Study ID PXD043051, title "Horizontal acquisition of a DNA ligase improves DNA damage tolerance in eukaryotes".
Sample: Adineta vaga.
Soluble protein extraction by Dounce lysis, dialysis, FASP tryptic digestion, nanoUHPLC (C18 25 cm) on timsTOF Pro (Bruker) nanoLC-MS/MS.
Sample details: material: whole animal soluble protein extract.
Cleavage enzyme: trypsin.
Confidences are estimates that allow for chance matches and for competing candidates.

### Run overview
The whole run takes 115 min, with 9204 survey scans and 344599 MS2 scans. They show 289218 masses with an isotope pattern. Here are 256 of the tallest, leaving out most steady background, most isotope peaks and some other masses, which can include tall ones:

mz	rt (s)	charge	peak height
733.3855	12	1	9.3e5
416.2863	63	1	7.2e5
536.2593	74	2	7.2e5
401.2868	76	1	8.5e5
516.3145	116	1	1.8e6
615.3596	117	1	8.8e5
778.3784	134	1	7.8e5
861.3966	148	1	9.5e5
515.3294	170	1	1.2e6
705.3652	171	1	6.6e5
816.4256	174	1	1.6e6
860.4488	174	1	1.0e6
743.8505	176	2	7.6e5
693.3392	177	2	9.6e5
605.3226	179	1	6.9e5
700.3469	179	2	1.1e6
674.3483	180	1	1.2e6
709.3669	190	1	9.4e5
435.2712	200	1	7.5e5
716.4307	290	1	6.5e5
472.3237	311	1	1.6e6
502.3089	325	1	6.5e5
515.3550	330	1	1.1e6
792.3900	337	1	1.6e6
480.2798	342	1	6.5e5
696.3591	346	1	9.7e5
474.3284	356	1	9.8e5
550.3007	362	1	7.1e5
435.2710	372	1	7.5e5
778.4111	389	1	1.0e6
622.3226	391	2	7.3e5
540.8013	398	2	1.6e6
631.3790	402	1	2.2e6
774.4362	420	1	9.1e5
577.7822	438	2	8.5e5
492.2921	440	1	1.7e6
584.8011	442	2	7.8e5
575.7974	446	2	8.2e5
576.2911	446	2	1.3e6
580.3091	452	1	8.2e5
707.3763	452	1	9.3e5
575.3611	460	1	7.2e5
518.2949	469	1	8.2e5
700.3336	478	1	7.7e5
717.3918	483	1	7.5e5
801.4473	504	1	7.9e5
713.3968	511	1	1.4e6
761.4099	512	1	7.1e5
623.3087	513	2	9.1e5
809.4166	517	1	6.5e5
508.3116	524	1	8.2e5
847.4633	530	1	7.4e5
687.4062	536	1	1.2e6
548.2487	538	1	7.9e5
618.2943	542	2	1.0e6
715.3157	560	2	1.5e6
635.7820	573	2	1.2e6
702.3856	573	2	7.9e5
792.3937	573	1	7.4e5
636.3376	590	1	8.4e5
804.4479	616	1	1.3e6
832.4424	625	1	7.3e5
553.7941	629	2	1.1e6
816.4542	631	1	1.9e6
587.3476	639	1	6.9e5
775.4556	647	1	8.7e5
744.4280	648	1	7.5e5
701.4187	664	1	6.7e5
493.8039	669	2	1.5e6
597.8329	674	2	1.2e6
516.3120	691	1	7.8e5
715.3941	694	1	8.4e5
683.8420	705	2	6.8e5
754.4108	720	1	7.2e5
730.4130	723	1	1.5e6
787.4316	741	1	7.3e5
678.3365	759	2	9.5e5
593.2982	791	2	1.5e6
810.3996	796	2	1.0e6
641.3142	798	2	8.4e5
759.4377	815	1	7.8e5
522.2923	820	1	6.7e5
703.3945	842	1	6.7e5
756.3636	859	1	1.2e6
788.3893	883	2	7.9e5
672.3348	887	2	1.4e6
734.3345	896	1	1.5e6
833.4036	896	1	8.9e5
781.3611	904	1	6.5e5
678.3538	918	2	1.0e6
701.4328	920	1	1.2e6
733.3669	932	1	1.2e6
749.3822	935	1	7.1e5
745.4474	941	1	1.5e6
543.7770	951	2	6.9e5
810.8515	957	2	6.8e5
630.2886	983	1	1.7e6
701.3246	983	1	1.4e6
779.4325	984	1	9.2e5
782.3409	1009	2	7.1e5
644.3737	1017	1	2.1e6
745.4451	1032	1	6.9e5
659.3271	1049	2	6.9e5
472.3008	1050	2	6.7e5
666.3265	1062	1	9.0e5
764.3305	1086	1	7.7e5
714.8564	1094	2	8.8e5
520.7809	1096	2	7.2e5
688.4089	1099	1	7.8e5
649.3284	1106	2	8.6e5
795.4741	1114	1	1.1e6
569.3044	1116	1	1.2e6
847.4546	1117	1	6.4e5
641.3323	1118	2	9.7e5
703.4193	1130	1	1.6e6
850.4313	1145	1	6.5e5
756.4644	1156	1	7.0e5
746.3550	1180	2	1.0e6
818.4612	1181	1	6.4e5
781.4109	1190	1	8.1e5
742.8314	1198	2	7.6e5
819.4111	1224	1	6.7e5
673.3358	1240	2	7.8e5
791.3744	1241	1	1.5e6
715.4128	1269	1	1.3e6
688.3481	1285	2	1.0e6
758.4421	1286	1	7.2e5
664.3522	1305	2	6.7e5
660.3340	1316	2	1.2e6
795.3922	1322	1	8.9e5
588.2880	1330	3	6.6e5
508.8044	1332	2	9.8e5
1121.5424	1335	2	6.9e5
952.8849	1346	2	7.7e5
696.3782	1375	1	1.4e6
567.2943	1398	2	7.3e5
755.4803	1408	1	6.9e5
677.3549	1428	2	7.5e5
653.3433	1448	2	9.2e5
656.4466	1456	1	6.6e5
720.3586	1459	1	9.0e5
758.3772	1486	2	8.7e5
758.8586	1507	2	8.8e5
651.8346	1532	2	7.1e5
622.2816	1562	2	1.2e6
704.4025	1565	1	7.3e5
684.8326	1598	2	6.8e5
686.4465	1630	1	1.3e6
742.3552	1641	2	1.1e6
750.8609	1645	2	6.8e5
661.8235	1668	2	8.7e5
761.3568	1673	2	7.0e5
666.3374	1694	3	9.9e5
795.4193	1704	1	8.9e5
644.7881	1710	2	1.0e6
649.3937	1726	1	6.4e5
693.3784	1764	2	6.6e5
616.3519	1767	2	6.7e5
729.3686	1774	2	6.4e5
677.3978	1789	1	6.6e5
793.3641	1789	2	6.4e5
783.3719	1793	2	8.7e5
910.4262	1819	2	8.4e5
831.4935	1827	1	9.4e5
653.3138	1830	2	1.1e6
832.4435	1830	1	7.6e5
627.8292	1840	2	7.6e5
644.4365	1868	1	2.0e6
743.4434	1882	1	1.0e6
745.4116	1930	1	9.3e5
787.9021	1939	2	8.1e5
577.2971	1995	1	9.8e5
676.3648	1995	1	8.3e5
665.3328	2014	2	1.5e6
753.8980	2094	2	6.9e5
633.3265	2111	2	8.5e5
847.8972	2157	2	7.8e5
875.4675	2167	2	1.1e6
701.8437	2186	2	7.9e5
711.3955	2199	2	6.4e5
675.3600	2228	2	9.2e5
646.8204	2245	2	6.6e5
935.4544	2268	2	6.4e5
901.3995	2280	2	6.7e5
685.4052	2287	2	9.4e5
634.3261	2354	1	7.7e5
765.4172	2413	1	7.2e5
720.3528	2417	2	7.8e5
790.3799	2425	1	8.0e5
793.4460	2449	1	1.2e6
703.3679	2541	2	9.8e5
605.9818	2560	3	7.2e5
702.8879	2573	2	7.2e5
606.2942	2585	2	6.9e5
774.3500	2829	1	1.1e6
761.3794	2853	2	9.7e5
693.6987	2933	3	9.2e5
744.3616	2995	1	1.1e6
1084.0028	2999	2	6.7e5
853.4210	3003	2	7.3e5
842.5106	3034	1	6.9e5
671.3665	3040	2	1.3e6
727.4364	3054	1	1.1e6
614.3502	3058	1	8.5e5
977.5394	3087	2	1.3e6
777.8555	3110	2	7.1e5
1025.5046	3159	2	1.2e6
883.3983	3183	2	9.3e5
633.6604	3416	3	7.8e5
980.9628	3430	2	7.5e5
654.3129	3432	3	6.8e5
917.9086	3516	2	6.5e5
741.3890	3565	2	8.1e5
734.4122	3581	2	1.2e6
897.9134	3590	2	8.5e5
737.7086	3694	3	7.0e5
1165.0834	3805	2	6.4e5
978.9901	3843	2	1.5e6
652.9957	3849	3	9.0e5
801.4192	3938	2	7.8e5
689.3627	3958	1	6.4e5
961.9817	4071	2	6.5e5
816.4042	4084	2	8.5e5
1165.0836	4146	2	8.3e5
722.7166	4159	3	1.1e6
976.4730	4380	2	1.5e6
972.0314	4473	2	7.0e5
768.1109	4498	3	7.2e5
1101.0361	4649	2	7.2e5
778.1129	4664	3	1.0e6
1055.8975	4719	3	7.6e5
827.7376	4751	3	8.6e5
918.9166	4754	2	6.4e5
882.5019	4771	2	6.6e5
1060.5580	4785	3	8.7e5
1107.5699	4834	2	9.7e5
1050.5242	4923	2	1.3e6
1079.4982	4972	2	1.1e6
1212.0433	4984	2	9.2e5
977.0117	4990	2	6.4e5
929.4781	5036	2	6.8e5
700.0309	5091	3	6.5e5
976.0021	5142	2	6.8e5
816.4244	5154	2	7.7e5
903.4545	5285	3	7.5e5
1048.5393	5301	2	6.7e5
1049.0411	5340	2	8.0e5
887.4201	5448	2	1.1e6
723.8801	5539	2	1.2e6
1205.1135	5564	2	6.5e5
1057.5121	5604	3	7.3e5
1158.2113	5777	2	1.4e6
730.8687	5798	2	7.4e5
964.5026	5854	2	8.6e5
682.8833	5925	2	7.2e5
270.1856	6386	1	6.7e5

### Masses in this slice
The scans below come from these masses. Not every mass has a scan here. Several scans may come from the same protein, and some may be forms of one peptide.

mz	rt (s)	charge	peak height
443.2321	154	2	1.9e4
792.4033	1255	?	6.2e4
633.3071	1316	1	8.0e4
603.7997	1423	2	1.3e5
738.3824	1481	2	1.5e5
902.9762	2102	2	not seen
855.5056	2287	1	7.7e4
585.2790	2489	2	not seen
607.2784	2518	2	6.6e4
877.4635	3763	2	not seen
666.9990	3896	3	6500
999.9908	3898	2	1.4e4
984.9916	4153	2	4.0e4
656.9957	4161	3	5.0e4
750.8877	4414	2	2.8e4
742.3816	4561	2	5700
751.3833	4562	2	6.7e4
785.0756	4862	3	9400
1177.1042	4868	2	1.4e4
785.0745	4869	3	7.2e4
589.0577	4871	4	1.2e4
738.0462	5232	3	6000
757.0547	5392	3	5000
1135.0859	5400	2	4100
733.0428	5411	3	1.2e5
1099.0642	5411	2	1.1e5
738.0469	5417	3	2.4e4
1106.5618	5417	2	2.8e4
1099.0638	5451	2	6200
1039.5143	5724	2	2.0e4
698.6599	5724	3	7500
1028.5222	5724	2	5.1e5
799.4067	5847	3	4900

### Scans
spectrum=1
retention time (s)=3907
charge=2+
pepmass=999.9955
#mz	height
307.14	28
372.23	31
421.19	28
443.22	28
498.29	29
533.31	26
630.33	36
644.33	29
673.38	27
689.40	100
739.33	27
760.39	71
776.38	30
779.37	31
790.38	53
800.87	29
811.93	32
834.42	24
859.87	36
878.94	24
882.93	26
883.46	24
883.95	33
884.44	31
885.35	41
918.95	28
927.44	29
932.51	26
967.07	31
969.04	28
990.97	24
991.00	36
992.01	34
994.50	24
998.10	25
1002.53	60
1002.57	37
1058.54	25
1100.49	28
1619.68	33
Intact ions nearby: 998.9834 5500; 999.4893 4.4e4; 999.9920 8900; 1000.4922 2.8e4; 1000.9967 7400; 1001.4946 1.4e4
Putative IDs: {"FPSGSYEDALKDGVILC[+57.0215]K": "90%"}
Protein: Calponin-homology (CH) domain-containing protein (EDS130_LOCUS12131, A0A814CUG7, Adineta ricciae)
Peaks accounted for:
ion	m/z
y2	307.14
y4	533.31
y6	689.40
b15²⁺	790.38
y15²⁺	834.42
y8	932.51
parent-H2O²⁺	991.00

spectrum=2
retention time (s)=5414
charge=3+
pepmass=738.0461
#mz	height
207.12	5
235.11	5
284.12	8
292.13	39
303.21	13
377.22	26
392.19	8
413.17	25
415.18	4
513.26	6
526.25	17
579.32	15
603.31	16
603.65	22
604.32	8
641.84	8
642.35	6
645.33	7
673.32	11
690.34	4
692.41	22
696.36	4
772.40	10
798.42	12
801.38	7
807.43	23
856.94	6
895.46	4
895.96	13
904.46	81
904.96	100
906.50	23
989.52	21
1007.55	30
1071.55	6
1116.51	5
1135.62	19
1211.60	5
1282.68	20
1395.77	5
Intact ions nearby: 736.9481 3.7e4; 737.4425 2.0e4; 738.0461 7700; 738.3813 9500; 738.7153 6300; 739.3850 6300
Putative IDs: {"AYGLPDAELFQTVDLFEKR": "99%"}
Protein: Calponin-homology (CH) domain-containing protein (EDS130_LOCUS12131, A0A814CUG7, Adineta ricciae)
Peaks accounted for:
ion	m/z
a2	207.12
b2	235.11
int. PDA	284.12
b3	292.13
y2	303.21
int. PDAE	413.17
int. PDAEL	526.25
y4	579.32
y10²⁺	641.84
int. PDAELF	673.32
y5	692.41
y13²⁺	798.42
y6	807.43
y15-H2O²⁺	895.46
y15²⁺	904.46
y15²⁺ iso1	904.96
y7	906.50
y17²⁺	989.52
y8	1007.55
y9	1135.62
y10	1282.68
y11	1395.77

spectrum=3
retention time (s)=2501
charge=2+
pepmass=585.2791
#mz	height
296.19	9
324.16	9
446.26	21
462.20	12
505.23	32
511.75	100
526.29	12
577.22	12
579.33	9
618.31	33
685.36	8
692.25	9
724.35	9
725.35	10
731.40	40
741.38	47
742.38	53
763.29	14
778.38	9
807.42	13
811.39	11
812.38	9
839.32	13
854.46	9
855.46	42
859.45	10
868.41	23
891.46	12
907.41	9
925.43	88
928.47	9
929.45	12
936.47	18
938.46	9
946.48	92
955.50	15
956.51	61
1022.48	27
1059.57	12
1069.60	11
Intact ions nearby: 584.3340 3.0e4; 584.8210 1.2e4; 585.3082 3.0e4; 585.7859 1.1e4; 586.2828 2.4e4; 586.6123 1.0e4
Putative IDs: {"FPGGSYDDAIK": "99%"}
Protein: a variant or close relative of Calponin-homology (CH) domain-containing protein (EDS130_LOCUS12131, A0A814CUG7, Adineta ricciae)
Peaks accounted for:
ion	m/z
y4	446.26
int. PGGSY	462.20
y10²⁺	511.75
int. PGGSYD	577.22
y6	724.35
y7	811.39
b8	839.32
y8	868.41
y9-H2O	907.41
y9	925.43
y10	1022.48

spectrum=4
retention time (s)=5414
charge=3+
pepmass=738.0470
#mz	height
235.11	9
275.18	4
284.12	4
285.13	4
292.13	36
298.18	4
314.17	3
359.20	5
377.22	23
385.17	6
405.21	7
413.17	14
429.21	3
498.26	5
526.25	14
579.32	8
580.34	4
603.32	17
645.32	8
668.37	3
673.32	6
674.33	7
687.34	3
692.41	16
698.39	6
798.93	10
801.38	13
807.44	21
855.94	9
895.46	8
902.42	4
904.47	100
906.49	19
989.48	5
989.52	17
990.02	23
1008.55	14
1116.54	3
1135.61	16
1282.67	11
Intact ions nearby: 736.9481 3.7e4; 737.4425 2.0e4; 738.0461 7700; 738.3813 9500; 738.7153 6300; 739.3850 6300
Same precursor as scan 2 and at about the same time. Recurring here: that scan's y4, y5, y6, y7, y9, y10, y15²⁺ and y17²⁺.
Putative IDs: {"AYGLPDAELFQTVDLFEKR": "99%"}
Protein: Calponin-homology (CH) domain-containing protein (EDS130_LOCUS12131, A0A814CUG7, Adineta ricciae)
Peaks accounted for:
ion	m/z
b2	235.11
int. PDA	284.12
b3	292.13
int. AEL	314.17
a4	377.22
b4	405.21
int. PDAE	413.17
int. PDAEL	526.25
y4	579.32
int. PDAELF	673.32
y5	692.41
y11²⁺	698.39
y6	807.44
y14²⁺	855.94
y15-H2O²⁺	895.46
y15²⁺	904.47
y7	906.49
y17²⁺	989.52
y17²⁺ iso1	990.02
y9	1135.61
y10	1282.67

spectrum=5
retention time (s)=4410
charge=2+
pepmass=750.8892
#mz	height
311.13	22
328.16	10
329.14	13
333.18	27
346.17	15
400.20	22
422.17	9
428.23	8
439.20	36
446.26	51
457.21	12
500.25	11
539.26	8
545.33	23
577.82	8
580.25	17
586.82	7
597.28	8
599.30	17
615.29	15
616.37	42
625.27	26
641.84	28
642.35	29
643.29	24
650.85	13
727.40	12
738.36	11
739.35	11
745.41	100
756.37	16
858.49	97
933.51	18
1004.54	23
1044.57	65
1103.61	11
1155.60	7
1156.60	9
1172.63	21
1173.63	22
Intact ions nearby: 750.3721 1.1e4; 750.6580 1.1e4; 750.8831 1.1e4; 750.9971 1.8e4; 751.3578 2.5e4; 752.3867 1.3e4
Putative IDs: {"EAQQWIEAVIGEK": "99%"}
Protein: Calponin-homology (CH) domain-containing protein (EDS130_LOCUS12131, A0A814CUG7, Adineta ricciae)
Peaks accounted for:
ion	m/z
b3-H2O	311.13
int. AQQ	328.16
b3	329.14
y3	333.18
int. QWI	428.23
b4-H2O	439.20
y4	446.26
b4	457.21
int. WIEA	500.25
y5	545.33
y10-H2O²⁺	577.82
y10²⁺	586.82
a5	615.29
y6	616.37
b5-H2O	625.27
y11-H2O²⁺	641.84
y11-H2O²⁺ iso1	642.35
b5	643.29
y11²⁺	650.85
y7-H2O	727.40
b6-H2O	738.36
y7	745.41
b6	756.37
y8	858.49
y9	1044.57
y10-NH3	1155.60
y10-NH3 iso1	1156.60
y10	1172.63
y10 iso1	1173.63

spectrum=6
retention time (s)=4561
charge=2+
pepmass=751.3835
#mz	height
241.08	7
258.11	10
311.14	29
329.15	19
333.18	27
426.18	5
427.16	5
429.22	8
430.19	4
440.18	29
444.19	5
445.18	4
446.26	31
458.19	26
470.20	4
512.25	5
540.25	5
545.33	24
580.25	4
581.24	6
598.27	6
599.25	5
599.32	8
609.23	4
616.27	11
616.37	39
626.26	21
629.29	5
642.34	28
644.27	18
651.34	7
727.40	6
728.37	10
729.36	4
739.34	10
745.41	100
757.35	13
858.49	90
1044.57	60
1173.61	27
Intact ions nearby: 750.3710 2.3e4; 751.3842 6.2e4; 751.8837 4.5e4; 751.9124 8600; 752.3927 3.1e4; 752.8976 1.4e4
Putative IDs: {"EAQEWIEAVIGEK": "99%"}
Protein: Calponin-homology (CH) domain-containing protein (EDS130_LOCUS12131, A0A814CUG7, Adineta ricciae)
Peaks accounted for:
ion	m/z
int. QE	258.11
b3-H2O	311.14
b3	329.15
y3	333.18
int. QEW-H2O	426.18
int. EWI	429.22
a4	430.19
b4-H2O	440.18
int. QEW	444.19
y4	446.26
b4	458.19
y5	545.33
a5	616.27
y6	616.37
b5-H2O	626.26
y11-H2O²⁺	642.34
b5	644.27
y11²⁺	651.34
y7-H2O	727.40
a6	729.36
b6-H2O	739.34
y7	745.41
b6	757.35
y8	858.49
y9	1044.57
y10	1173.61

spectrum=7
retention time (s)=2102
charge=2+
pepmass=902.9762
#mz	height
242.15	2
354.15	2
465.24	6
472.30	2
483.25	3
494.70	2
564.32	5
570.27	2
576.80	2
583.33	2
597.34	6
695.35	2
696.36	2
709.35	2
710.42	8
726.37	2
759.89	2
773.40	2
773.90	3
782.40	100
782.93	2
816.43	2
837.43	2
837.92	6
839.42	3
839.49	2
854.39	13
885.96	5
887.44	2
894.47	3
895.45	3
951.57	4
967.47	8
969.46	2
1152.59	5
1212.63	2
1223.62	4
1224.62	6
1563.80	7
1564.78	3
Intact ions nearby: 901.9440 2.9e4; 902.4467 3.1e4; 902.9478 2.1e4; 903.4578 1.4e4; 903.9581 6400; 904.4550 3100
Putative IDs: {"LQPGSVAK[+57.0215]IC[+57.0215]TQGGGFK": "90%"}
Protein: Calponin-homology (CH) domain-containing protein (EDS130_LOCUS12131, A0A814CUG7, Adineta ricciae)
Peaks accounted for:
ion	m/z
b2	242.15
y5	465.24
b5	483.25
b6-H2O	564.32
y10²⁺	576.80
int. PGSVAK[+57.0215]	597.34
y13-H2O²⁺	696.36
y15-H2O²⁺	773.40
y15-NH3²⁺	773.90
y15²⁺	782.40
y16-H2O²⁺	837.43
y16-NH3²⁺	837.92
y8	854.39
parent-NH3²⁺	894.47
b9	951.57
y9	967.47
y10	1152.59
b11	1212.63
y11	1223.62
y11 iso1	1224.62
y15	1563.80

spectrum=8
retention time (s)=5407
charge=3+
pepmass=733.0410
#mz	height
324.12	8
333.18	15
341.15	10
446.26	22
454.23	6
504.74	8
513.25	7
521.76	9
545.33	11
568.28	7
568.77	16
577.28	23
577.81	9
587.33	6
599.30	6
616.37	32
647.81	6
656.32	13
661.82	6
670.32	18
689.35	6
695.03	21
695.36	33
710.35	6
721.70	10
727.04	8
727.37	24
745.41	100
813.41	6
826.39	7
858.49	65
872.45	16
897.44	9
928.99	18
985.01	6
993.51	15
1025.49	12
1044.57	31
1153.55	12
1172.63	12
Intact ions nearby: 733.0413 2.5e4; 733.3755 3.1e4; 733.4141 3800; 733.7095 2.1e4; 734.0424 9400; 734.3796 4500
Against scan 5, the neutral mass is about 696.34 Da heavier. Shared peaks include scan 5's y3, y4, y5, y6, y7, y8, y9 and y10. Shifted by that mass: that scan's b3 to 1025.49 (b9 here), b4 to 1153.55 (b10 here).
Putative IDs: {"NPELDKEAQQWIEAVIGEK": "99%"}
Protein: Calponin-homology (CH) domain-containing protein (EDS130_LOCUS12131, A0A814CUG7, Adineta ricciae)
Peaks accounted for:
ion	m/z
b3-NH3	324.12
y3	333.18
b3	341.15
y4	446.26
b4	454.23
b9-NH3²⁺	504.74
b9²⁺	513.25
y5	545.33
b10-H2O²⁺	568.28
b10-NH3²⁺	568.77
b10²⁺	577.28
y10-H2O²⁺	577.81
y6	616.37
b11²⁺	670.32
y18³⁺	695.03
y18³⁺ iso1	695.36
parent-H2O³⁺	727.04
parent-NH3³⁺	727.37
y7	745.41
b7	826.39
y8	858.49
y15²⁺	872.45
b8	897.44
y16²⁺	928.99
y17-NH3²⁺	985.01
y17²⁺	993.51
b9	1025.49
y9	1044.57
b10	1153.55
y10	1172.63

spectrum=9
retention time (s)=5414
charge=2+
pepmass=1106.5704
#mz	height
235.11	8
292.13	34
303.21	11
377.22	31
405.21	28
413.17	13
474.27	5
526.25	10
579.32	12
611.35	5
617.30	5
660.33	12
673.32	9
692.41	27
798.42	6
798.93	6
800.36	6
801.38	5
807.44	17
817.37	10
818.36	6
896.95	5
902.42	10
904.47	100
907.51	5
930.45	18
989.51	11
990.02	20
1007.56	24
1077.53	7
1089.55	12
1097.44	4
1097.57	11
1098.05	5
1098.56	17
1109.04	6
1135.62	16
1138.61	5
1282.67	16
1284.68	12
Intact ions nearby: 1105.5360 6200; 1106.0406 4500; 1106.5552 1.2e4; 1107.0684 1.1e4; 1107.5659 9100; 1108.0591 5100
Same neutral mass as scan 4, at another charge and at about the same time. The peaks in common include that scan's b4, y4, y5, y6, y9, y10, y15²⁺ and y17²⁺.
Putative IDs: {"AYGLPDAELFQTVDLFEKR": "99%"}
Protein: Calponin-homology (CH) domain-containing protein (EDS130_LOCUS12131, A0A814CUG7, Adineta ricciae)
Peaks accounted for:
ion	m/z
b2	235.11
b3	292.13
y2	303.21
a4	377.22
b4	405.21
int. PDAE	413.17
int. PDAEL	526.25
y4	579.32
b6	617.30
int. PDAELF	673.32
y5	692.41
y13²⁺	798.42
y6	807.44
b8	817.37
y15²⁺	904.47
b9	930.45
y17²⁺	989.51
y17²⁺ iso1	990.02
y8	1007.56
b10	1077.53
parent-H2O²⁺	1097.57
parent-NH3²⁺	1098.05
y9	1135.62
y10	1282.67

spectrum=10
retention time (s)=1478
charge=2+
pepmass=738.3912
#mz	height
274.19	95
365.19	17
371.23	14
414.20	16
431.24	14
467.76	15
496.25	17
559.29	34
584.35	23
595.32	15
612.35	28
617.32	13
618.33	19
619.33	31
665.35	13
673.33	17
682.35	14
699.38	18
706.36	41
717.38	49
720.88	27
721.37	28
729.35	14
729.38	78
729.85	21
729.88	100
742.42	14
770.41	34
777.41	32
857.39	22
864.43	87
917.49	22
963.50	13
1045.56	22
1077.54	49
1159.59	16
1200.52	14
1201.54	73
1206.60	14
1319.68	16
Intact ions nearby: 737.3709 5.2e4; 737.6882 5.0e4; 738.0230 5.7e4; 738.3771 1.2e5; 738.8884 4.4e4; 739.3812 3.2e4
Putative IDs: {"LRENVSAFQNAAR": "99%"}
Protein: Calponin-homology (CH) domain-containing protein (EDS130_LOCUS12131, A0A814CUG7, Adineta ricciae)
Peaks accounted for:
ion	m/z
a3	371.23
y4-NH3	414.20
y4	431.24
b4-NH3	496.25
y5	559.29
a5	584.35
b5-NH3	595.32
b5	612.35
y12-NH3²⁺	673.33
b6-NH3	682.35
b6	699.38
y6	706.36
parent-H2O²⁺	729.38
parent-NH3²⁺	729.88
a7	742.42
b7	770.41
y7	777.41
y8	864.43
b8	917.49
y9	963.50
b9	1045.56
y10	1077.54
b10	1159.59
y11	1206.60

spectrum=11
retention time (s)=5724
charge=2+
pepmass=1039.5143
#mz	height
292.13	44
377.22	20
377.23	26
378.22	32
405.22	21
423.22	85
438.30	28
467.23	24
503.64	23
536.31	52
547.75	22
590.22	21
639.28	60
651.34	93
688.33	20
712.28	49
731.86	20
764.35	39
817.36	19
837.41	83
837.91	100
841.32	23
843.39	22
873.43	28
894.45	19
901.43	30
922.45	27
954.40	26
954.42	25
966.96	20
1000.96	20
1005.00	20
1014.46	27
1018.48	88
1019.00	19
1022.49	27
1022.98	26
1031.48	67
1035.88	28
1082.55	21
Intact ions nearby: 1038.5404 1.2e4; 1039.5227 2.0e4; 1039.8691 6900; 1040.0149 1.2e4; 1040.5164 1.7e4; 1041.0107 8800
Putative IDs: not identified

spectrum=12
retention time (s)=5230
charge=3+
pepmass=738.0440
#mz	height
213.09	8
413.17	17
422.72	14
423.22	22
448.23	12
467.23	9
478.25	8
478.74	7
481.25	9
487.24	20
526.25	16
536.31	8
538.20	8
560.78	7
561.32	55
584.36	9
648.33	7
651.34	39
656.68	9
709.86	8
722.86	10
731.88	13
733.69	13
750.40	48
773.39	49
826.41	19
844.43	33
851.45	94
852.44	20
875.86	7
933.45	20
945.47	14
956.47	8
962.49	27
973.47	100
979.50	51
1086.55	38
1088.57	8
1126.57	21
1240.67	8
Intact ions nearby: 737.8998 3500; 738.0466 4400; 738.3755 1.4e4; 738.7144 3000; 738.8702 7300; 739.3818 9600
Putative IDs: {"RAYGLPDAELFQTVDLFEK": "99%"}
Protein: Calponin-homology (CH) domain-containing protein (EDS130_LOCUS12131, A0A814CUG7, Adineta ricciae)
Peaks accounted for:
ion	m/z
int. PD	213.09
int. PDAE	413.17
b8²⁺	422.72
y3	423.22
b4	448.23
y8-H2O²⁺	481.25
b9²⁺	487.24
int. PDAEL	526.25
y4	536.31
b5	561.32
y5	651.34
b13-H2O²⁺	722.86
b13²⁺	731.88
y6	750.40
b7	773.39
y14²⁺	826.41
b8	844.43
y7	851.45
y8-NH3	962.49
b9	973.47
y8	979.50
b10	1086.55
y9	1126.57

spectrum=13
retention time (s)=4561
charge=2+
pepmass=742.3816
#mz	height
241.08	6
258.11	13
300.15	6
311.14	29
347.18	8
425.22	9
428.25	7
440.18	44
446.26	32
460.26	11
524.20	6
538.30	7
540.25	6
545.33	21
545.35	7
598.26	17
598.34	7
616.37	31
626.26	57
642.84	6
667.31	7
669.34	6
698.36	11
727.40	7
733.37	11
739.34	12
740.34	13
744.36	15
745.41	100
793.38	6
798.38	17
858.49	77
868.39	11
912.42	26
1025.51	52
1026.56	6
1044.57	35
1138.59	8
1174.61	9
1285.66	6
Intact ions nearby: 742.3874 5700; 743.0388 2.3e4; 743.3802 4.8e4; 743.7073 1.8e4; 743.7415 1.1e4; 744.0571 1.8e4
Against scan 6, the neutral mass is about 18.00 Da lighter. Shared peaks include scan 6's y4, y5, y6, y7, y8 and y9. Shifted by that mass: that scan's b3 to 311.14, b4 to 440.18, b5 to 626.26, b6 to 739.34.
Putative IDs: {"[-18.0106]-EAQEWIEAVIGEK": "75%", "something unlisted": "25%"}
Protein: Calponin-homology (CH) domain-containing protein (EDS130_LOCUS12131, A0A814CUG7, Adineta ricciae), if the peptide is right
Peaks accounted for:
ion	m/z
int. QE	258.11
int. EAV	300.15
b3	311.14
y4-H2O	428.25
b4	440.18
y4	446.26
y5	545.33
a5	598.26
y6	616.37
b5	626.26
y11-NH3²⁺	642.84
y7-H2O	727.40
parent-H2O²⁺	733.37
b6	739.34
y7	745.41
y8	858.49
b7	868.39
y9-H2O	1026.56
y9	1044.57

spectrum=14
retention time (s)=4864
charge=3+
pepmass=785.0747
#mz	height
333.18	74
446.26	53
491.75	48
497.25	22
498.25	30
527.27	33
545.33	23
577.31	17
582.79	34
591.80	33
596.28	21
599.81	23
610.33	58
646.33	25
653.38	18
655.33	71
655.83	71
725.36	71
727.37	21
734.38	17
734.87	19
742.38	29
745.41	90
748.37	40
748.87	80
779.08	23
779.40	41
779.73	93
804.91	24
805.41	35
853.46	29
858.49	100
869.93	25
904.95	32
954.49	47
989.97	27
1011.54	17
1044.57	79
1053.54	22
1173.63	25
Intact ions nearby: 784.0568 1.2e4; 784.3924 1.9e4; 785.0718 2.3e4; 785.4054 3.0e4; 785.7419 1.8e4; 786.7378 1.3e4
Relative to scan 8, the neutral mass is about 156.10 Da heavier. The peaks in common include scan 8's y3, y4, y5, y7, y8 and y9. Shifted by that mass, divided by the ion's charge: that scan's b3 to 497.25 (b4 here), b4 to 610.33 (b5 here), b8 to 1053.54 (b9 here), b10²⁺ to 655.33 (b11²⁺ here), b11²⁺ to 748.37 (b12²⁺ here).
Putative IDs: {"RNPELDKEAQQWIEAVIGEK": "99%"}
Protein: Calponin-homology (CH) domain-containing protein (EDS130_LOCUS12131, A0A814CUG7, Adineta ricciae)
Peaks accounted for:
ion	m/z
y3	333.18
y4	446.26
b8²⁺	491.75
b4	497.25
b9²⁺	527.27
y5	545.33
b10-NH3²⁺	582.79
b5	610.33
b11-H2O²⁺	646.33
b11²⁺	655.33
b11²⁺ iso1	655.83
b6	725.36
y13-NH3²⁺	742.38
y7	745.41
b12²⁺	748.37
parent-H2O³⁺	779.08
parent-NH3³⁺	779.40
parent-NH3³⁺ iso1	779.73
b13²⁺	804.91
b13²⁺ iso1	805.41
b7	853.46
y8	858.49
b15²⁺	904.95
b16²⁺	954.49
y9	1044.57
b9	1053.54

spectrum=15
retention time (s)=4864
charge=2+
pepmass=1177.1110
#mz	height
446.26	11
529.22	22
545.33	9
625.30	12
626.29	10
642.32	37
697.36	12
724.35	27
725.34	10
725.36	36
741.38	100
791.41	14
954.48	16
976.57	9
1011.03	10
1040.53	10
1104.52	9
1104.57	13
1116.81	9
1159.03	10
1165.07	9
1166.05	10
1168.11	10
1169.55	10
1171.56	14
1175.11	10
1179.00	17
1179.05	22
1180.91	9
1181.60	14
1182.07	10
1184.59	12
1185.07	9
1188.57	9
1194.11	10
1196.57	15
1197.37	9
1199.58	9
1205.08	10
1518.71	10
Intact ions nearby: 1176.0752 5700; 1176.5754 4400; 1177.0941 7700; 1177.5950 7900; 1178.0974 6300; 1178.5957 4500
The same neutral mass as scan 14, at another charge and at about the same time. The peaks in common include scan 14's b6, b16²⁺, y4 and y5.
Putative IDs: {"RNPELDKEAQQWIEAVIGEK": "90%"}
Protein: Calponin-homology (CH) domain-containing protein (EDS130_LOCUS12131, A0A814CUG7, Adineta ricciae)
Peaks accounted for:
ion	m/z
y4	446.26
y5	545.33
a6	697.36
b6	725.36
b16²⁺	954.48
b17²⁺	1011.03
parent-H2O²⁺	1168.11
b10	1181.60

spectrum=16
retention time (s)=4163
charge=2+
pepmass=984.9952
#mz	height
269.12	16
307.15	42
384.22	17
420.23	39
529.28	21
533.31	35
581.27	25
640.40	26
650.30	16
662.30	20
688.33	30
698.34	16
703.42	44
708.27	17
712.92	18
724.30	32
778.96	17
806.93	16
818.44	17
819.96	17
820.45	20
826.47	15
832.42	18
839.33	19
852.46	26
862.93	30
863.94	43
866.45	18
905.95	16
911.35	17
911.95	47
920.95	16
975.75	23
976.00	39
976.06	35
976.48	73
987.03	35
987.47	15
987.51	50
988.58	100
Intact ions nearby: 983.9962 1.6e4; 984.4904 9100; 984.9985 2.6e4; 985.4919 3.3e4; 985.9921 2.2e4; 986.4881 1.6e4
Putative IDs: {"FPGGSYDDAIKDGILLC[+57.0215]K": "99%"}
Protein: a variant or close relative of Calponin-homology (CH) domain-containing protein (EDS130_LOCUS12131, A0A814CUG7, Adineta ricciae)
Peaks accounted for:
ion	m/z
y2	307.15
y3	420.23
y4	533.31
b13²⁺	662.30
y6	703.42
b7	724.30
y7	818.44
b8	839.33
y16²⁺	862.93
b17²⁺	911.95
parent-H2O²⁺	976.00
parent-NH3²⁺	976.48

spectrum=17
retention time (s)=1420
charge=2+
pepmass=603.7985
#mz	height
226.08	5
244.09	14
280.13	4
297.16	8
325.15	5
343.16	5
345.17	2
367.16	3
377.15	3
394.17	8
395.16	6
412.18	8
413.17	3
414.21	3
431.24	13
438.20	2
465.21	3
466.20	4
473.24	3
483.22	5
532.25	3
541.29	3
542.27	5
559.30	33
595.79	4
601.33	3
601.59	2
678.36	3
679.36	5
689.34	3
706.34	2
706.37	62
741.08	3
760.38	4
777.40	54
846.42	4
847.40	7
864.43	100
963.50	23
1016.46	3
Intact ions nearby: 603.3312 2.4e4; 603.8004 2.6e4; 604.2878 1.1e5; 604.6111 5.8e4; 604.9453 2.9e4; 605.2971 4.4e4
Against scan 10, the neutral mass is about 269.19 Da lighter. Shared peaks include scan 10's y4, y5, y6, y7, y8 and y9. Moved by the same mass: that scan's b5 to 343.16 (b3 here).
Putative IDs: {"ENVSAFQNAAR": "99%"}
Protein: Calponin-homology (CH) domain-containing protein (EDS130_LOCUS12131, A0A814CUG7, Adineta ricciae)
Peaks accounted for:
ion	m/z
b2-H2O	226.08
b2	244.09
b3-H2O	325.15
b3	343.16
y6-NH3²⁺	345.17
b4-H2O	412.18
b4-NH3	413.17
y4-NH3	414.21
y4	431.24
b5-H2O	483.22
y5-NH3	542.27
y5	559.30
y6-NH3	689.34
y6	706.37
y7-NH3	760.38
y7	777.40
y8-H2O	846.42
y8-NH3	847.40
y8	864.43
y9	963.50

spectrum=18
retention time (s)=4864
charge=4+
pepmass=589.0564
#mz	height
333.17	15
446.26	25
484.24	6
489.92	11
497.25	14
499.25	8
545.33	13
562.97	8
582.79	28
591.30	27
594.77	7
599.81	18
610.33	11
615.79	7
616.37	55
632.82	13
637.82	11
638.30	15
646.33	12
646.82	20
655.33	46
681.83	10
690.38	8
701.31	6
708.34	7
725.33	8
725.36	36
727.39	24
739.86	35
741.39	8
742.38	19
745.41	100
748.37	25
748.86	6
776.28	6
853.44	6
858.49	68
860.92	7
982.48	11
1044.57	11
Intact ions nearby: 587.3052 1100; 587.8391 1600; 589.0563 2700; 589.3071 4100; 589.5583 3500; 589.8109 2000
Same neutral mass as scan 14, in a different charge state and at about the same time. The peaks in common include that scan's b11²⁺, b12²⁺, y3, y4, y5, y7, y8 and y9.
Putative IDs: {"RNPELDKEAQQWIEAVIGEK": "99%"}
Protein: Calponin-homology (CH) domain-containing protein (EDS130_LOCUS12131, A0A814CUG7, Adineta ricciae)
Peaks accounted for:
ion	m/z
y3	333.17
y4	446.26
b4	497.25
b12³⁺	499.25
y5	545.33
b10-NH3²⁺	582.79
b10²⁺	591.30
b5	610.33
y6	616.37
b11-H2O²⁺	646.33
b11-NH3²⁺	646.82
b11²⁺	655.33
b6	725.36
b12-NH3²⁺	739.86
y7	745.41
b12²⁺	748.37
y8	858.49
b14-NH3²⁺	860.92
y9	1044.57

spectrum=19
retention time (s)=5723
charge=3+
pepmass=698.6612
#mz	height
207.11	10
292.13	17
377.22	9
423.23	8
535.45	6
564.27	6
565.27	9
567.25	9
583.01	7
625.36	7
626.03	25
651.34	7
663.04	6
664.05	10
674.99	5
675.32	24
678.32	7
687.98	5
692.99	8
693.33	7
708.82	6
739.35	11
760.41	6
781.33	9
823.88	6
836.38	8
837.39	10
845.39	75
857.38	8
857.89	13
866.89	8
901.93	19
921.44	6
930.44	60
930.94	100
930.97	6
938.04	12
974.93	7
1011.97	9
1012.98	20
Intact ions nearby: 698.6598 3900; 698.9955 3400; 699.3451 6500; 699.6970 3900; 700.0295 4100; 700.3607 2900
Putative IDs: {"AYGLPDAELFQTVDLFEK with a calcium ion in place of two protons (+37.947 Da) (unlocalised)": "40%", "something unlisted": "60%"}
Protein: Calponin-homology (CH) domain-containing protein (EDS130_LOCUS12131, A0A814CUG7, Adineta ricciae), if the peptide is right
Peaks accounted for:
ion	m/z
a2	207.11
b3	292.13
y3	423.23
y5	651.34
y17³⁺	674.99
parent-NH3³⁺	692.99
y12²⁺	739.35
y14-H2O²⁺	836.38
y14²⁺	845.39
y15²⁺	901.93
y16-H2O²⁺	921.44
y16²⁺	930.44
y16²⁺ iso1	930.94
y17²⁺	1011.97

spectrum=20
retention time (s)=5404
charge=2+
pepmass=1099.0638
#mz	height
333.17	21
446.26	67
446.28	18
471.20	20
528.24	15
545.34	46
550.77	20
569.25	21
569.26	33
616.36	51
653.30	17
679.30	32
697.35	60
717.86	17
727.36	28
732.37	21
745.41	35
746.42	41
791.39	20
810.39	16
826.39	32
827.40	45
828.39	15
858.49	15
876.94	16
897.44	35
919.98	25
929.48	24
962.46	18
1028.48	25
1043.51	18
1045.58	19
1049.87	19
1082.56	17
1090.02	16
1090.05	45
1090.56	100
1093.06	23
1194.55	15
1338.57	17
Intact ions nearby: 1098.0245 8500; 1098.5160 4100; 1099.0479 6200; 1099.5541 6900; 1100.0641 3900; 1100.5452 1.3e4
The same neutral mass as scan 8, at another charge and at about the same time. Recurring here: scan 8's b7, b8, y3, y4, y5, y6, y7 and y8.
Putative IDs: {"NPELDKEAQQWIEAVIGEK": "99%"}
Protein: Calponin-homology (CH) domain-containing protein (EDS130_LOCUS12131, A0A814CUG7, Adineta ricciae)
Peaks accounted for:
ion	m/z
y3	333.17
y4	446.26
y5	545.34
b5	569.26
y6	616.36
b6	697.35
b12-H2O²⁺	717.86
y7	745.41
b13²⁺	791.39
b7	826.39
y8	858.49
b8	897.44
y16-H2O²⁺	919.98
parent-H2O²⁺	1090.05
parent-NH3²⁺	1090.56

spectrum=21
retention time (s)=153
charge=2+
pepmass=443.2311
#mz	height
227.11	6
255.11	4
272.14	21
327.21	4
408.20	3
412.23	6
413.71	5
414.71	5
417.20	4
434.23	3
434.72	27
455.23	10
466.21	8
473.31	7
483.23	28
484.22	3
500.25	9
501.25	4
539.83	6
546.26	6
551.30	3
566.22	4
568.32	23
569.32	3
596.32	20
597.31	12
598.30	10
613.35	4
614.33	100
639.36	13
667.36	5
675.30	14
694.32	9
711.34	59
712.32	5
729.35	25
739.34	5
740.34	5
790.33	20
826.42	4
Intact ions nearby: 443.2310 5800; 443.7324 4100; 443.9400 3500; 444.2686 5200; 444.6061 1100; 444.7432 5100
Putative IDs: {"RDPNIDR": "80%", "RDPNLDR": "20%"}
Protein: Calponin-homology (CH) domain-containing protein (EDS130_LOCUS12131, A0A814CUG7, Adineta ricciae)
Peaks accounted for, taking the likeliest candidate:
ion	m/z
b2-NH3	255.11
b2	272.14
parent-H2O²⁺	434.23
parent-NH3²⁺	434.72
a4	455.23
b4-NH3	466.21
b4	483.23
y4-NH3	500.25
a5	568.32
b5	596.32
y5	614.33
b6-NH3	694.32
b6	711.34
y6	729.35

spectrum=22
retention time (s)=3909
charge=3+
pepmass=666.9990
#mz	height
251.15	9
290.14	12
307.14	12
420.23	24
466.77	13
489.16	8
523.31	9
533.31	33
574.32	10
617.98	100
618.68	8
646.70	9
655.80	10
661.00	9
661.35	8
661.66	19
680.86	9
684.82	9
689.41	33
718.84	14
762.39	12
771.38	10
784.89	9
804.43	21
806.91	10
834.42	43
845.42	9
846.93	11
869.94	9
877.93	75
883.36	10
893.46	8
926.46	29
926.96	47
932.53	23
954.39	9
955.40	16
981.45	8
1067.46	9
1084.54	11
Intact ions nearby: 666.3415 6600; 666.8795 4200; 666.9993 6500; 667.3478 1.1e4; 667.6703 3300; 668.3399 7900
Same neutral mass as scan 1, in a different charge state and at about the same time. Recurring here: that scan's y2, y4, y6, y8 and y15²⁺.
Putative IDs: {"FPSGSYEDALKDGVILC[+57.0215]K": "99%"}
Protein: Calponin-homology (CH) domain-containing protein (EDS130_LOCUS12131, A0A814CUG7, Adineta ricciae)
Peaks accounted for:
ion	m/z
y2	307.14
y3	420.23
y8²⁺	466.77
y9²⁺	523.31
y4	533.31
y17³⁺	617.98
b12²⁺	655.80
parent-H2O³⁺	661.00
y12²⁺	680.86
y6	689.41
y13²⁺	762.39
y7	804.43
y15²⁺	834.42
b16²⁺	846.93
y16²⁺	877.93
b8	883.36
y17²⁺	926.46
y17²⁺ iso1	926.96
y8	932.53
b9	954.39
b10	1067.46

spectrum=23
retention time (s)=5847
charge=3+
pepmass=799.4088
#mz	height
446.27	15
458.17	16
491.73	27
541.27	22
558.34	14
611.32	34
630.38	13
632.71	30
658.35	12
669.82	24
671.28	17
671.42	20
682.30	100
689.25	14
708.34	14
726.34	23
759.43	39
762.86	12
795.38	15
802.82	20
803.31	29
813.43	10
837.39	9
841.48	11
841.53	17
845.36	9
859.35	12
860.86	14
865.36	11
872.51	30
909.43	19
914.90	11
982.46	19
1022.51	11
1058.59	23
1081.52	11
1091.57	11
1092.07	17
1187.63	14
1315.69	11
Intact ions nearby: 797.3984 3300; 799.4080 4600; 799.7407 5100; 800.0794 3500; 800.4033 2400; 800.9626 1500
Putative IDs: no confident match

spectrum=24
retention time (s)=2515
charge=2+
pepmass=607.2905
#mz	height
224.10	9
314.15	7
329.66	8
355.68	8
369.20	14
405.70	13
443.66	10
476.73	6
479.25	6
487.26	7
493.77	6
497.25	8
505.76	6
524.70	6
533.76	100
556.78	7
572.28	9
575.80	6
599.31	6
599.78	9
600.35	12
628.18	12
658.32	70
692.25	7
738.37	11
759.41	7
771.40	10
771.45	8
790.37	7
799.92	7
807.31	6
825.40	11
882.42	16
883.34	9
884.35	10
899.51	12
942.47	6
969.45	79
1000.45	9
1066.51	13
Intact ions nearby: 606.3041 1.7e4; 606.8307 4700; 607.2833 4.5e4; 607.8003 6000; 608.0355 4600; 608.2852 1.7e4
Putative IDs: {"FPSGSYEDALK": "95%"}
Protein: Calponin-homology (CH) domain-containing protein (EDS130_LOCUS12131, A0A814CUG7, Adineta ricciae)
Peaks accounted for:
ion	m/z
b3-H2O	314.15
y10²⁺	533.76
y6	738.37
y7	825.40
y8	882.42
b8	883.34
b8 iso1	884.35
y9	969.45
y10	1066.51

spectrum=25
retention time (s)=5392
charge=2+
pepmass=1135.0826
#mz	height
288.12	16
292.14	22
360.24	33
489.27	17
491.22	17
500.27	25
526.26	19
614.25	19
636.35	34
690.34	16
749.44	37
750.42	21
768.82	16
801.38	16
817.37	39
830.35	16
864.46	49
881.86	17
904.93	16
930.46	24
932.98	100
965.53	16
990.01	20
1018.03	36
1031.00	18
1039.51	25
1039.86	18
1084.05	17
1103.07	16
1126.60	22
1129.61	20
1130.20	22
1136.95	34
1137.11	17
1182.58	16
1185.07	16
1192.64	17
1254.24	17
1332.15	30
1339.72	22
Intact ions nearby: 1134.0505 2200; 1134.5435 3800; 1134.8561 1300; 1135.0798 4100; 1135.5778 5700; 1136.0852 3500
Relative to scan 9, this peptide measures about 57.02 Da heavier. Shared peaks include that scan's b8 and b9. Shifted by that mass: that scan's y2 to 360.24, y4 to 636.35, y5 to 749.44, y6 to 864.46, y9 to 1192.64.
Putative IDs: {"AYGLPDAELFQTVDLFEK[+57.0215]R": "75%", "something unlisted": "25%"}
Protein: Calponin-homology (CH) domain-containing protein (EDS130_LOCUS12131, A0A814CUG7, Adineta ricciae), if the peptide is right
Peaks accounted for:
ion	m/z
y2	360.24
y4	636.35
y5	749.44
b8	817.37
y6	864.46
b9	930.46
y15²⁺	932.98
y17²⁺	1018.03
b18-NH3²⁺	1039.51
y9	1192.64
y10	1339.72

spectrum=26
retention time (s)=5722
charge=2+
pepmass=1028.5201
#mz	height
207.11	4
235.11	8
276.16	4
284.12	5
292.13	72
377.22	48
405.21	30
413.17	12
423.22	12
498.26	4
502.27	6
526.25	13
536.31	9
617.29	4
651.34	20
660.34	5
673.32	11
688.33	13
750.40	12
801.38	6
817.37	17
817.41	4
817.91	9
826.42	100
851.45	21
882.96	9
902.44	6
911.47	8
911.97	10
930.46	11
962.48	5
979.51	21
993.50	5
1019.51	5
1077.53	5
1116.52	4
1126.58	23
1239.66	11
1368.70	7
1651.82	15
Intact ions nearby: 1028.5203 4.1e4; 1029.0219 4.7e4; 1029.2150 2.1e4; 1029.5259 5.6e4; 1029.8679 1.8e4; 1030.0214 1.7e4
Relative to scan 12, the neutral mass is about 156.08 Da lighter. The peaks in common include scan 12's y3, y4, y5, y6, y7, y8, y9 and y14²⁺. Shifted by that mass: that scan's b7 to 617.29 (b6 here), b8 to 688.33 (b7 here), b9 to 817.37 (b8 here), b10 to 930.46 (b9 here).
Putative IDs: {"AYGLPDAELFQTVDLFEK": "99%"}
Protein: Calponin-homology (CH) domain-containing protein (EDS130_LOCUS12131, A0A814CUG7, Adineta ricciae)
Peaks accounted for:
ion	m/z
a2	207.11
b2	235.11
y2	276.16
int. PDA	284.12
b3	292.13
a4	377.22
b4	405.21
int. PDAE	413.17
y3	423.22
b5	502.27
int. PDAEL	526.25
y4	536.31
b6	617.29
y5	651.34
a7	660.34
int. PDAELF	673.32
b7	688.33
y6	750.40
b8	817.37
y14-H2O²⁺	817.41
y14-NH3²⁺	817.91
y14²⁺	826.42
y7	851.45
y15²⁺	882.96
y16²⁺	911.47
y16²⁺ iso1	911.97
b9	930.46
y8-NH3	962.48
y8	979.51
parent-H2O²⁺	1019.51
b10	1077.53
y9	1126.58
y10	1239.66
y11	1368.70
y14	1651.82

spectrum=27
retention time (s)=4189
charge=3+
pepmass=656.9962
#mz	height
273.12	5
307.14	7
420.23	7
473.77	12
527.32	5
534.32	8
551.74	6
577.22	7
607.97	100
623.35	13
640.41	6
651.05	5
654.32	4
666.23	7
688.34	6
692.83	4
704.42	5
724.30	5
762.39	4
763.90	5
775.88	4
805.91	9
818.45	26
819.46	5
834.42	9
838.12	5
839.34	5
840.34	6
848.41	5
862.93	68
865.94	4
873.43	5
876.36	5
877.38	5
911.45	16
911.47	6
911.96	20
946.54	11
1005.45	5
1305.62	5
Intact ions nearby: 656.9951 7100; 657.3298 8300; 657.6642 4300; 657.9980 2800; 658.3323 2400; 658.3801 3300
The same neutral mass as scan 16, at another charge and at about the same time. Shared peaks include scan 16's b7, b8, y2, y3, y7 and y16²⁺.
Putative IDs: {"FPGGSYDDAIKDGILLC[+57.0215]K": "99%"}
Protein: a variant or close relative of Calponin-homology (CH) domain-containing protein (EDS130_LOCUS12131, A0A814CUG7, Adineta ricciae)
Peaks accounted for:
ion	m/z
y2	307.14
y3	420.23
y8²⁺	473.77
int. PGGSYD	577.22
y17³⁺	607.97
y11²⁺	623.35
b7	724.30
y13²⁺	762.39
y14²⁺	805.91
y7	818.45
y15²⁺	834.42
b8	839.34
y16²⁺	862.93
y17²⁺	911.45
y17²⁺ iso1	911.96
y8	946.54
b10-H2O	1005.45

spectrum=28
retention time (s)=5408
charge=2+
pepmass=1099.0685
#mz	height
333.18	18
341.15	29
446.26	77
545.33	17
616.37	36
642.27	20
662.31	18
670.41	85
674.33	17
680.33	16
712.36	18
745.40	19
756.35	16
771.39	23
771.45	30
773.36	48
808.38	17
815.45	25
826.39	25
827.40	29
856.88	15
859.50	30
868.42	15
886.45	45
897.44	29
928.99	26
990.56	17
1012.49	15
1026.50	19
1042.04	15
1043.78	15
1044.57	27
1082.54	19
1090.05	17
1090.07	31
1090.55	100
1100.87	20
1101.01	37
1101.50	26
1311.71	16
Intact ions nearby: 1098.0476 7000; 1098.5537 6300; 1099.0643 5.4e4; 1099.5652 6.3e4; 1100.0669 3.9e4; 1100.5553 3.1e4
Same precursor as scan 20 and at about the same time. The peaks in common include that scan's b7, b8, y3, y4, y5, y6 and y7.
Putative IDs: {"NPELDKEAQQWIEAVIGEK": "99%"}
Protein: Calponin-homology (CH) domain-containing protein (EDS130_LOCUS12131, A0A814CUG7, Adineta ricciae)
Peaks accounted for:
ion	m/z
y3	333.18
b3	341.15
y4	446.26
y5	545.33
y6	616.37
b6-NH3	680.33
y7	745.40
b7-H2O	808.38
b7	826.39
b8	897.44
y16²⁺	928.99
y18²⁺	1042.04
y9	1044.57
parent-H2O²⁺	1090.05
parent-NH3²⁺	1090.55

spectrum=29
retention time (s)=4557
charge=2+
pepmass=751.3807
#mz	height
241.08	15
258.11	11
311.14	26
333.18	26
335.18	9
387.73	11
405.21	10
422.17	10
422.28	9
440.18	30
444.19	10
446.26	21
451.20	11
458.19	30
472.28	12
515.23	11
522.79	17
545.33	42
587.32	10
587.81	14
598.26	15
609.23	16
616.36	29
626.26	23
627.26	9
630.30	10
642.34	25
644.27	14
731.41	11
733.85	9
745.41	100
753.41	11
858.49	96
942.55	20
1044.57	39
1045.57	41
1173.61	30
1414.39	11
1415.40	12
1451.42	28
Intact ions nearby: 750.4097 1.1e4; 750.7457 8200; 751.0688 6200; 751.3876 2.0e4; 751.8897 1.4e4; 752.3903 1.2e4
Same precursor as scan 6 and at about the same time. Recurring here: scan 6's y3, y4, y5, y6, y7, y8, y9 and y10.
Putative IDs: {"EAQEWIEAVIGEK": "99%"}
Protein: Calponin-homology (CH) domain-containing protein (EDS130_LOCUS12131, A0A814CUG7, Adineta ricciae)
Peaks accounted for:
ion	m/z
int. QE	258.11
b3-H2O	311.14
y3	333.18
b4-H2O	440.18
y4	446.26
b4	458.19
int. AQEW	515.23
y9²⁺	522.79
y5	545.33
y6	616.36
b5-H2O	626.26
y11-H2O²⁺	642.34
b5	644.27
y7	745.41
y8	858.49
y9	1044.57
y10	1173.61

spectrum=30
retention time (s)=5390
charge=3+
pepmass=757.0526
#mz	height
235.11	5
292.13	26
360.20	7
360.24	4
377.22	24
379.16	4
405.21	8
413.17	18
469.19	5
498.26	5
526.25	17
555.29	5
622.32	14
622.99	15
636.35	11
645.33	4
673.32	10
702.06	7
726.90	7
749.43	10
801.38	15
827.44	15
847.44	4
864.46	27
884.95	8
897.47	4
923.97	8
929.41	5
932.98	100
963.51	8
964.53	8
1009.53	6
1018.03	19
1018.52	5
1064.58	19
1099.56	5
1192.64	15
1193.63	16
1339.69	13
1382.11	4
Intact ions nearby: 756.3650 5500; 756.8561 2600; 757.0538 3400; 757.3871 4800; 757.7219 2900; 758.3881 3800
Against scan 9, this peptide measures about 57.01 Da heavier. Recurring here: scan 9's b2, b3 and b4. Shifted by that mass: scan 9's y5 to 749.43, y6 to 864.46, y8 to 1064.58, y9 to 1192.64, y10 to 1339.69.
Putative IDs: {"AYGLPDAELFQTVDLFEK[+57.0215]R": "70%", "something unlisted": "30%"}
Protein: Calponin-homology (CH) domain-containing protein (EDS130_LOCUS12131, A0A814CUG7, Adineta ricciae), if the peptide is right
Peaks accounted for:
ion	m/z
b2	235.11
b3	292.13
y2	360.24
a4	377.22
b4	405.21
int. PDAE	413.17
int. PDAEL	526.25
y4	636.35
int. PDAELF	673.32
y11²⁺	726.90
y5	749.43
y6-NH3	847.44
y6	864.46
y15-H2O²⁺	923.97
y15²⁺	932.98
y7	963.51
y17-NH3²⁺	1009.53
y17²⁺	1018.03
y8	1064.58
y18²⁺	1099.56
y9	1192.64
y10	1339.69

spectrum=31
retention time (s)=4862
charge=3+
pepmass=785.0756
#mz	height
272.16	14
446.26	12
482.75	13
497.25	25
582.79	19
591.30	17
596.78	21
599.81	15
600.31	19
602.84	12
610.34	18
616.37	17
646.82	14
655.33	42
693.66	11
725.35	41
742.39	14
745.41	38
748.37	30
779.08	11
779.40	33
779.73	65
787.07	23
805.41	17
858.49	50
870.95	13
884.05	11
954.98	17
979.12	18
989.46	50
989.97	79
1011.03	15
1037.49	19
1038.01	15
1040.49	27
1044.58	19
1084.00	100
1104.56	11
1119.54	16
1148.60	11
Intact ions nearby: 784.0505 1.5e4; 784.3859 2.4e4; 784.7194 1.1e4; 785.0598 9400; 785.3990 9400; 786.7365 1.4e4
The same neutral mass as scan 15, at another charge and at about the same time. Shared peaks include scan 15's b6, b17²⁺ and y4.
Putative IDs: {"RNPELDKEAQQWIEAVIGEK": "99%"}
Protein: Calponin-homology (CH) domain-containing protein (EDS130_LOCUS12131, A0A814CUG7, Adineta ricciae)
Peaks accounted for:
ion	m/z
y4	446.26
b8-H2O²⁺	482.75
b4	497.25
b10-NH3²⁺	582.79
b10²⁺	591.30
b5	610.34
y6	616.37
b11-NH3²⁺	646.82
b11²⁺	655.33
b6	725.35
y13-NH3²⁺	742.39
y7	745.41
b12²⁺	748.37
parent-H2O³⁺	779.08
parent-NH3³⁺	779.40
parent-NH3³⁺ iso1	779.73
y8	858.49
b17²⁺	1011.03
y9	1044.58

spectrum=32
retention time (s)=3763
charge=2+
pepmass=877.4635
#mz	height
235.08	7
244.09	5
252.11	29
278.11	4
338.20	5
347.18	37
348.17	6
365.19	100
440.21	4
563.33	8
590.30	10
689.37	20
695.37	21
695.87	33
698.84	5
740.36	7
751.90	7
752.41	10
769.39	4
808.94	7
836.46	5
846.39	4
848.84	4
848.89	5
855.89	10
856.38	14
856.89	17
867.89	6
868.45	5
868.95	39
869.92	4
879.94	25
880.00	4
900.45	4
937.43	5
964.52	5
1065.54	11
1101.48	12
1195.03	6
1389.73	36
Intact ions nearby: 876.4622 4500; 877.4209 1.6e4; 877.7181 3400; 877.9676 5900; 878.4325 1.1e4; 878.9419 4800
Putative IDs: {"HNIPQVTQC[+57.0215]IFALGR": "99%"}
Protein: Calponin-homology (CH) domain-containing protein (EDS130_LOCUS12131, A0A814CUG7, Adineta ricciae)
Peaks accounted for:
ion	m/z
b2-NH3	235.08
b2	252.11
b3-H2O	347.18
b3-NH3	348.17
b3	365.19
y5	563.33
b5	590.30
b6	689.37
y12²⁺	695.37
y12²⁺ iso1	695.87
y13²⁺	751.90
y14²⁺	808.94
y7	836.46
parent-H2O²⁺	868.45
parent-NH3²⁺	868.95
y8	964.52
y9	1065.54
y12	1389.73

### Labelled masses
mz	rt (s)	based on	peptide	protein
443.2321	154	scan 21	RDPNIDR (I or L uncertain)	Calponin-homology (CH) domain-containing protein (A0A814CUG7)
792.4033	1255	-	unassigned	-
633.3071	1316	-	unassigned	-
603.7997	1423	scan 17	ENVSAFQNAAR	Calponin-homology (CH) domain-containing protein (A0A814CUG7)
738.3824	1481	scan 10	LRENVSAFQNAAR	Calponin-homology (CH) domain-containing protein (A0A814CUG7)
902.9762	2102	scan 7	LQPGSVAK[+57.0215]IC[+57.0215]TQGGGFK	Calponin-homology (CH) domain-containing protein (A0A814CUG7)
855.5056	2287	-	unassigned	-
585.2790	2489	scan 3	FPGGSYDDAIK	a variant or close relative of Calponin-homology (CH) domain-containing protein (A0A814CUG7)
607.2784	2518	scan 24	FPSGSYEDALK	Calponin-homology (CH) domain-containing protein (A0A814CUG7)
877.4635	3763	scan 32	HNIPQVTQC[+57.0215]IFALGR	Calponin-homology (CH) domain-containing protein (A0A814CUG7)
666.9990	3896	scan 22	FPSGSYEDALKDGVILC[+57.0215]K	Calponin-homology (CH) domain-containing protein (A0A814CUG7)
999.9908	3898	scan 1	FPSGSYEDALKDGVILC[+57.0215]K	Calponin-homology (CH) domain-containing protein (A0A814CUG7)
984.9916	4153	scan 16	FPGGSYDDAIKDGILLC[+57.0215]K	a variant or close relative of Calponin-homology (CH) domain-containing protein (A0A814CUG7)
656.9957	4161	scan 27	FPGGSYDDAIKDGILLC[+57.0215]K	a variant or close relative of Calponin-homology (CH) domain-containing protein (A0A814CUG7)
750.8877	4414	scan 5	EAQQWIEAVIGEK	Calponin-homology (CH) domain-containing protein (A0A814CUG7)
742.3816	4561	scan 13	[-18.0106]-EAQEWIEAVIGEK (uncertain)	Calponin-homology (CH) domain-containing protein (A0A814CUG7), if the peptide is right
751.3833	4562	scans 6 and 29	EAQEWIEAVIGEK	Calponin-homology (CH) domain-containing protein (A0A814CUG7)
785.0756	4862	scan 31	RNPELDKEAQQWIEAVIGEK	Calponin-homology (CH) domain-containing protein (A0A814CUG7)
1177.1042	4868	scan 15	RNPELDKEAQQWIEAVIGEK	Calponin-homology (CH) domain-containing protein (A0A814CUG7)
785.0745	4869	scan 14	RNPELDKEAQQWIEAVIGEK	Calponin-homology (CH) domain-containing protein (A0A814CUG7)
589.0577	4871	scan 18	RNPELDKEAQQWIEAVIGEK	Calponin-homology (CH) domain-containing protein (A0A814CUG7)
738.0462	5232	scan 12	RAYGLPDAELFQTVDLFEK	Calponin-homology (CH) domain-containing protein (A0A814CUG7)
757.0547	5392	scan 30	AYGLPDAELFQTVDLFEK[+57.0215]R (uncertain)	Calponin-homology (CH) domain-containing protein (A0A814CUG7), if the peptide is right
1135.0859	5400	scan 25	AYGLPDAELFQTVDLFEK[+57.0215]R (uncertain)	Calponin-homology (CH) domain-containing protein (A0A814CUG7), if the peptide is right
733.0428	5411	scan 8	NPELDKEAQQWIEAVIGEK	Calponin-homology (CH) domain-containing protein (A0A814CUG7)
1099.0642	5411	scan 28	NPELDKEAQQWIEAVIGEK	Calponin-homology (CH) domain-containing protein (A0A814CUG7)
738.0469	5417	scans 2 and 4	AYGLPDAELFQTVDLFEKR	Calponin-homology (CH) domain-containing protein (A0A814CUG7)
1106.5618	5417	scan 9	AYGLPDAELFQTVDLFEKR	Calponin-homology (CH) domain-containing protein (A0A814CUG7)
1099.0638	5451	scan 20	NPELDKEAQQWIEAVIGEK	Calponin-homology (CH) domain-containing protein (A0A814CUG7)
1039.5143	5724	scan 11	unassigned	-
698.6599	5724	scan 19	AYGLPDAELFQTVDLFEK + a calcium ion in place of two protons (+37.947 Da) (site open) (only a guess)	Calponin-homology (CH) domain-containing protein (A0A814CUG7), if the peptide is right
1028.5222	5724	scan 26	AYGLPDAELFQTVDLFEK	Calponin-homology (CH) domain-containing protein (A0A814CUG7)
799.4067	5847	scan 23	unassigned	-

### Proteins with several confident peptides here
- Scans 1, 2, 3, 4, 5, 6, 7, 8, 9, 10, 12, 14, 15, 16, 17, 18, 20, 21, 22, 24, 26, 27, 28, 29, 31 and 32: 16 peptides of Calponin-homology (CH) domain-containing protein (EDS130_LOCUS12131, A0A814CUG7, Adineta ricciae) or of its close relatives. Scans 13, 19, 25 and 30 may belong here too.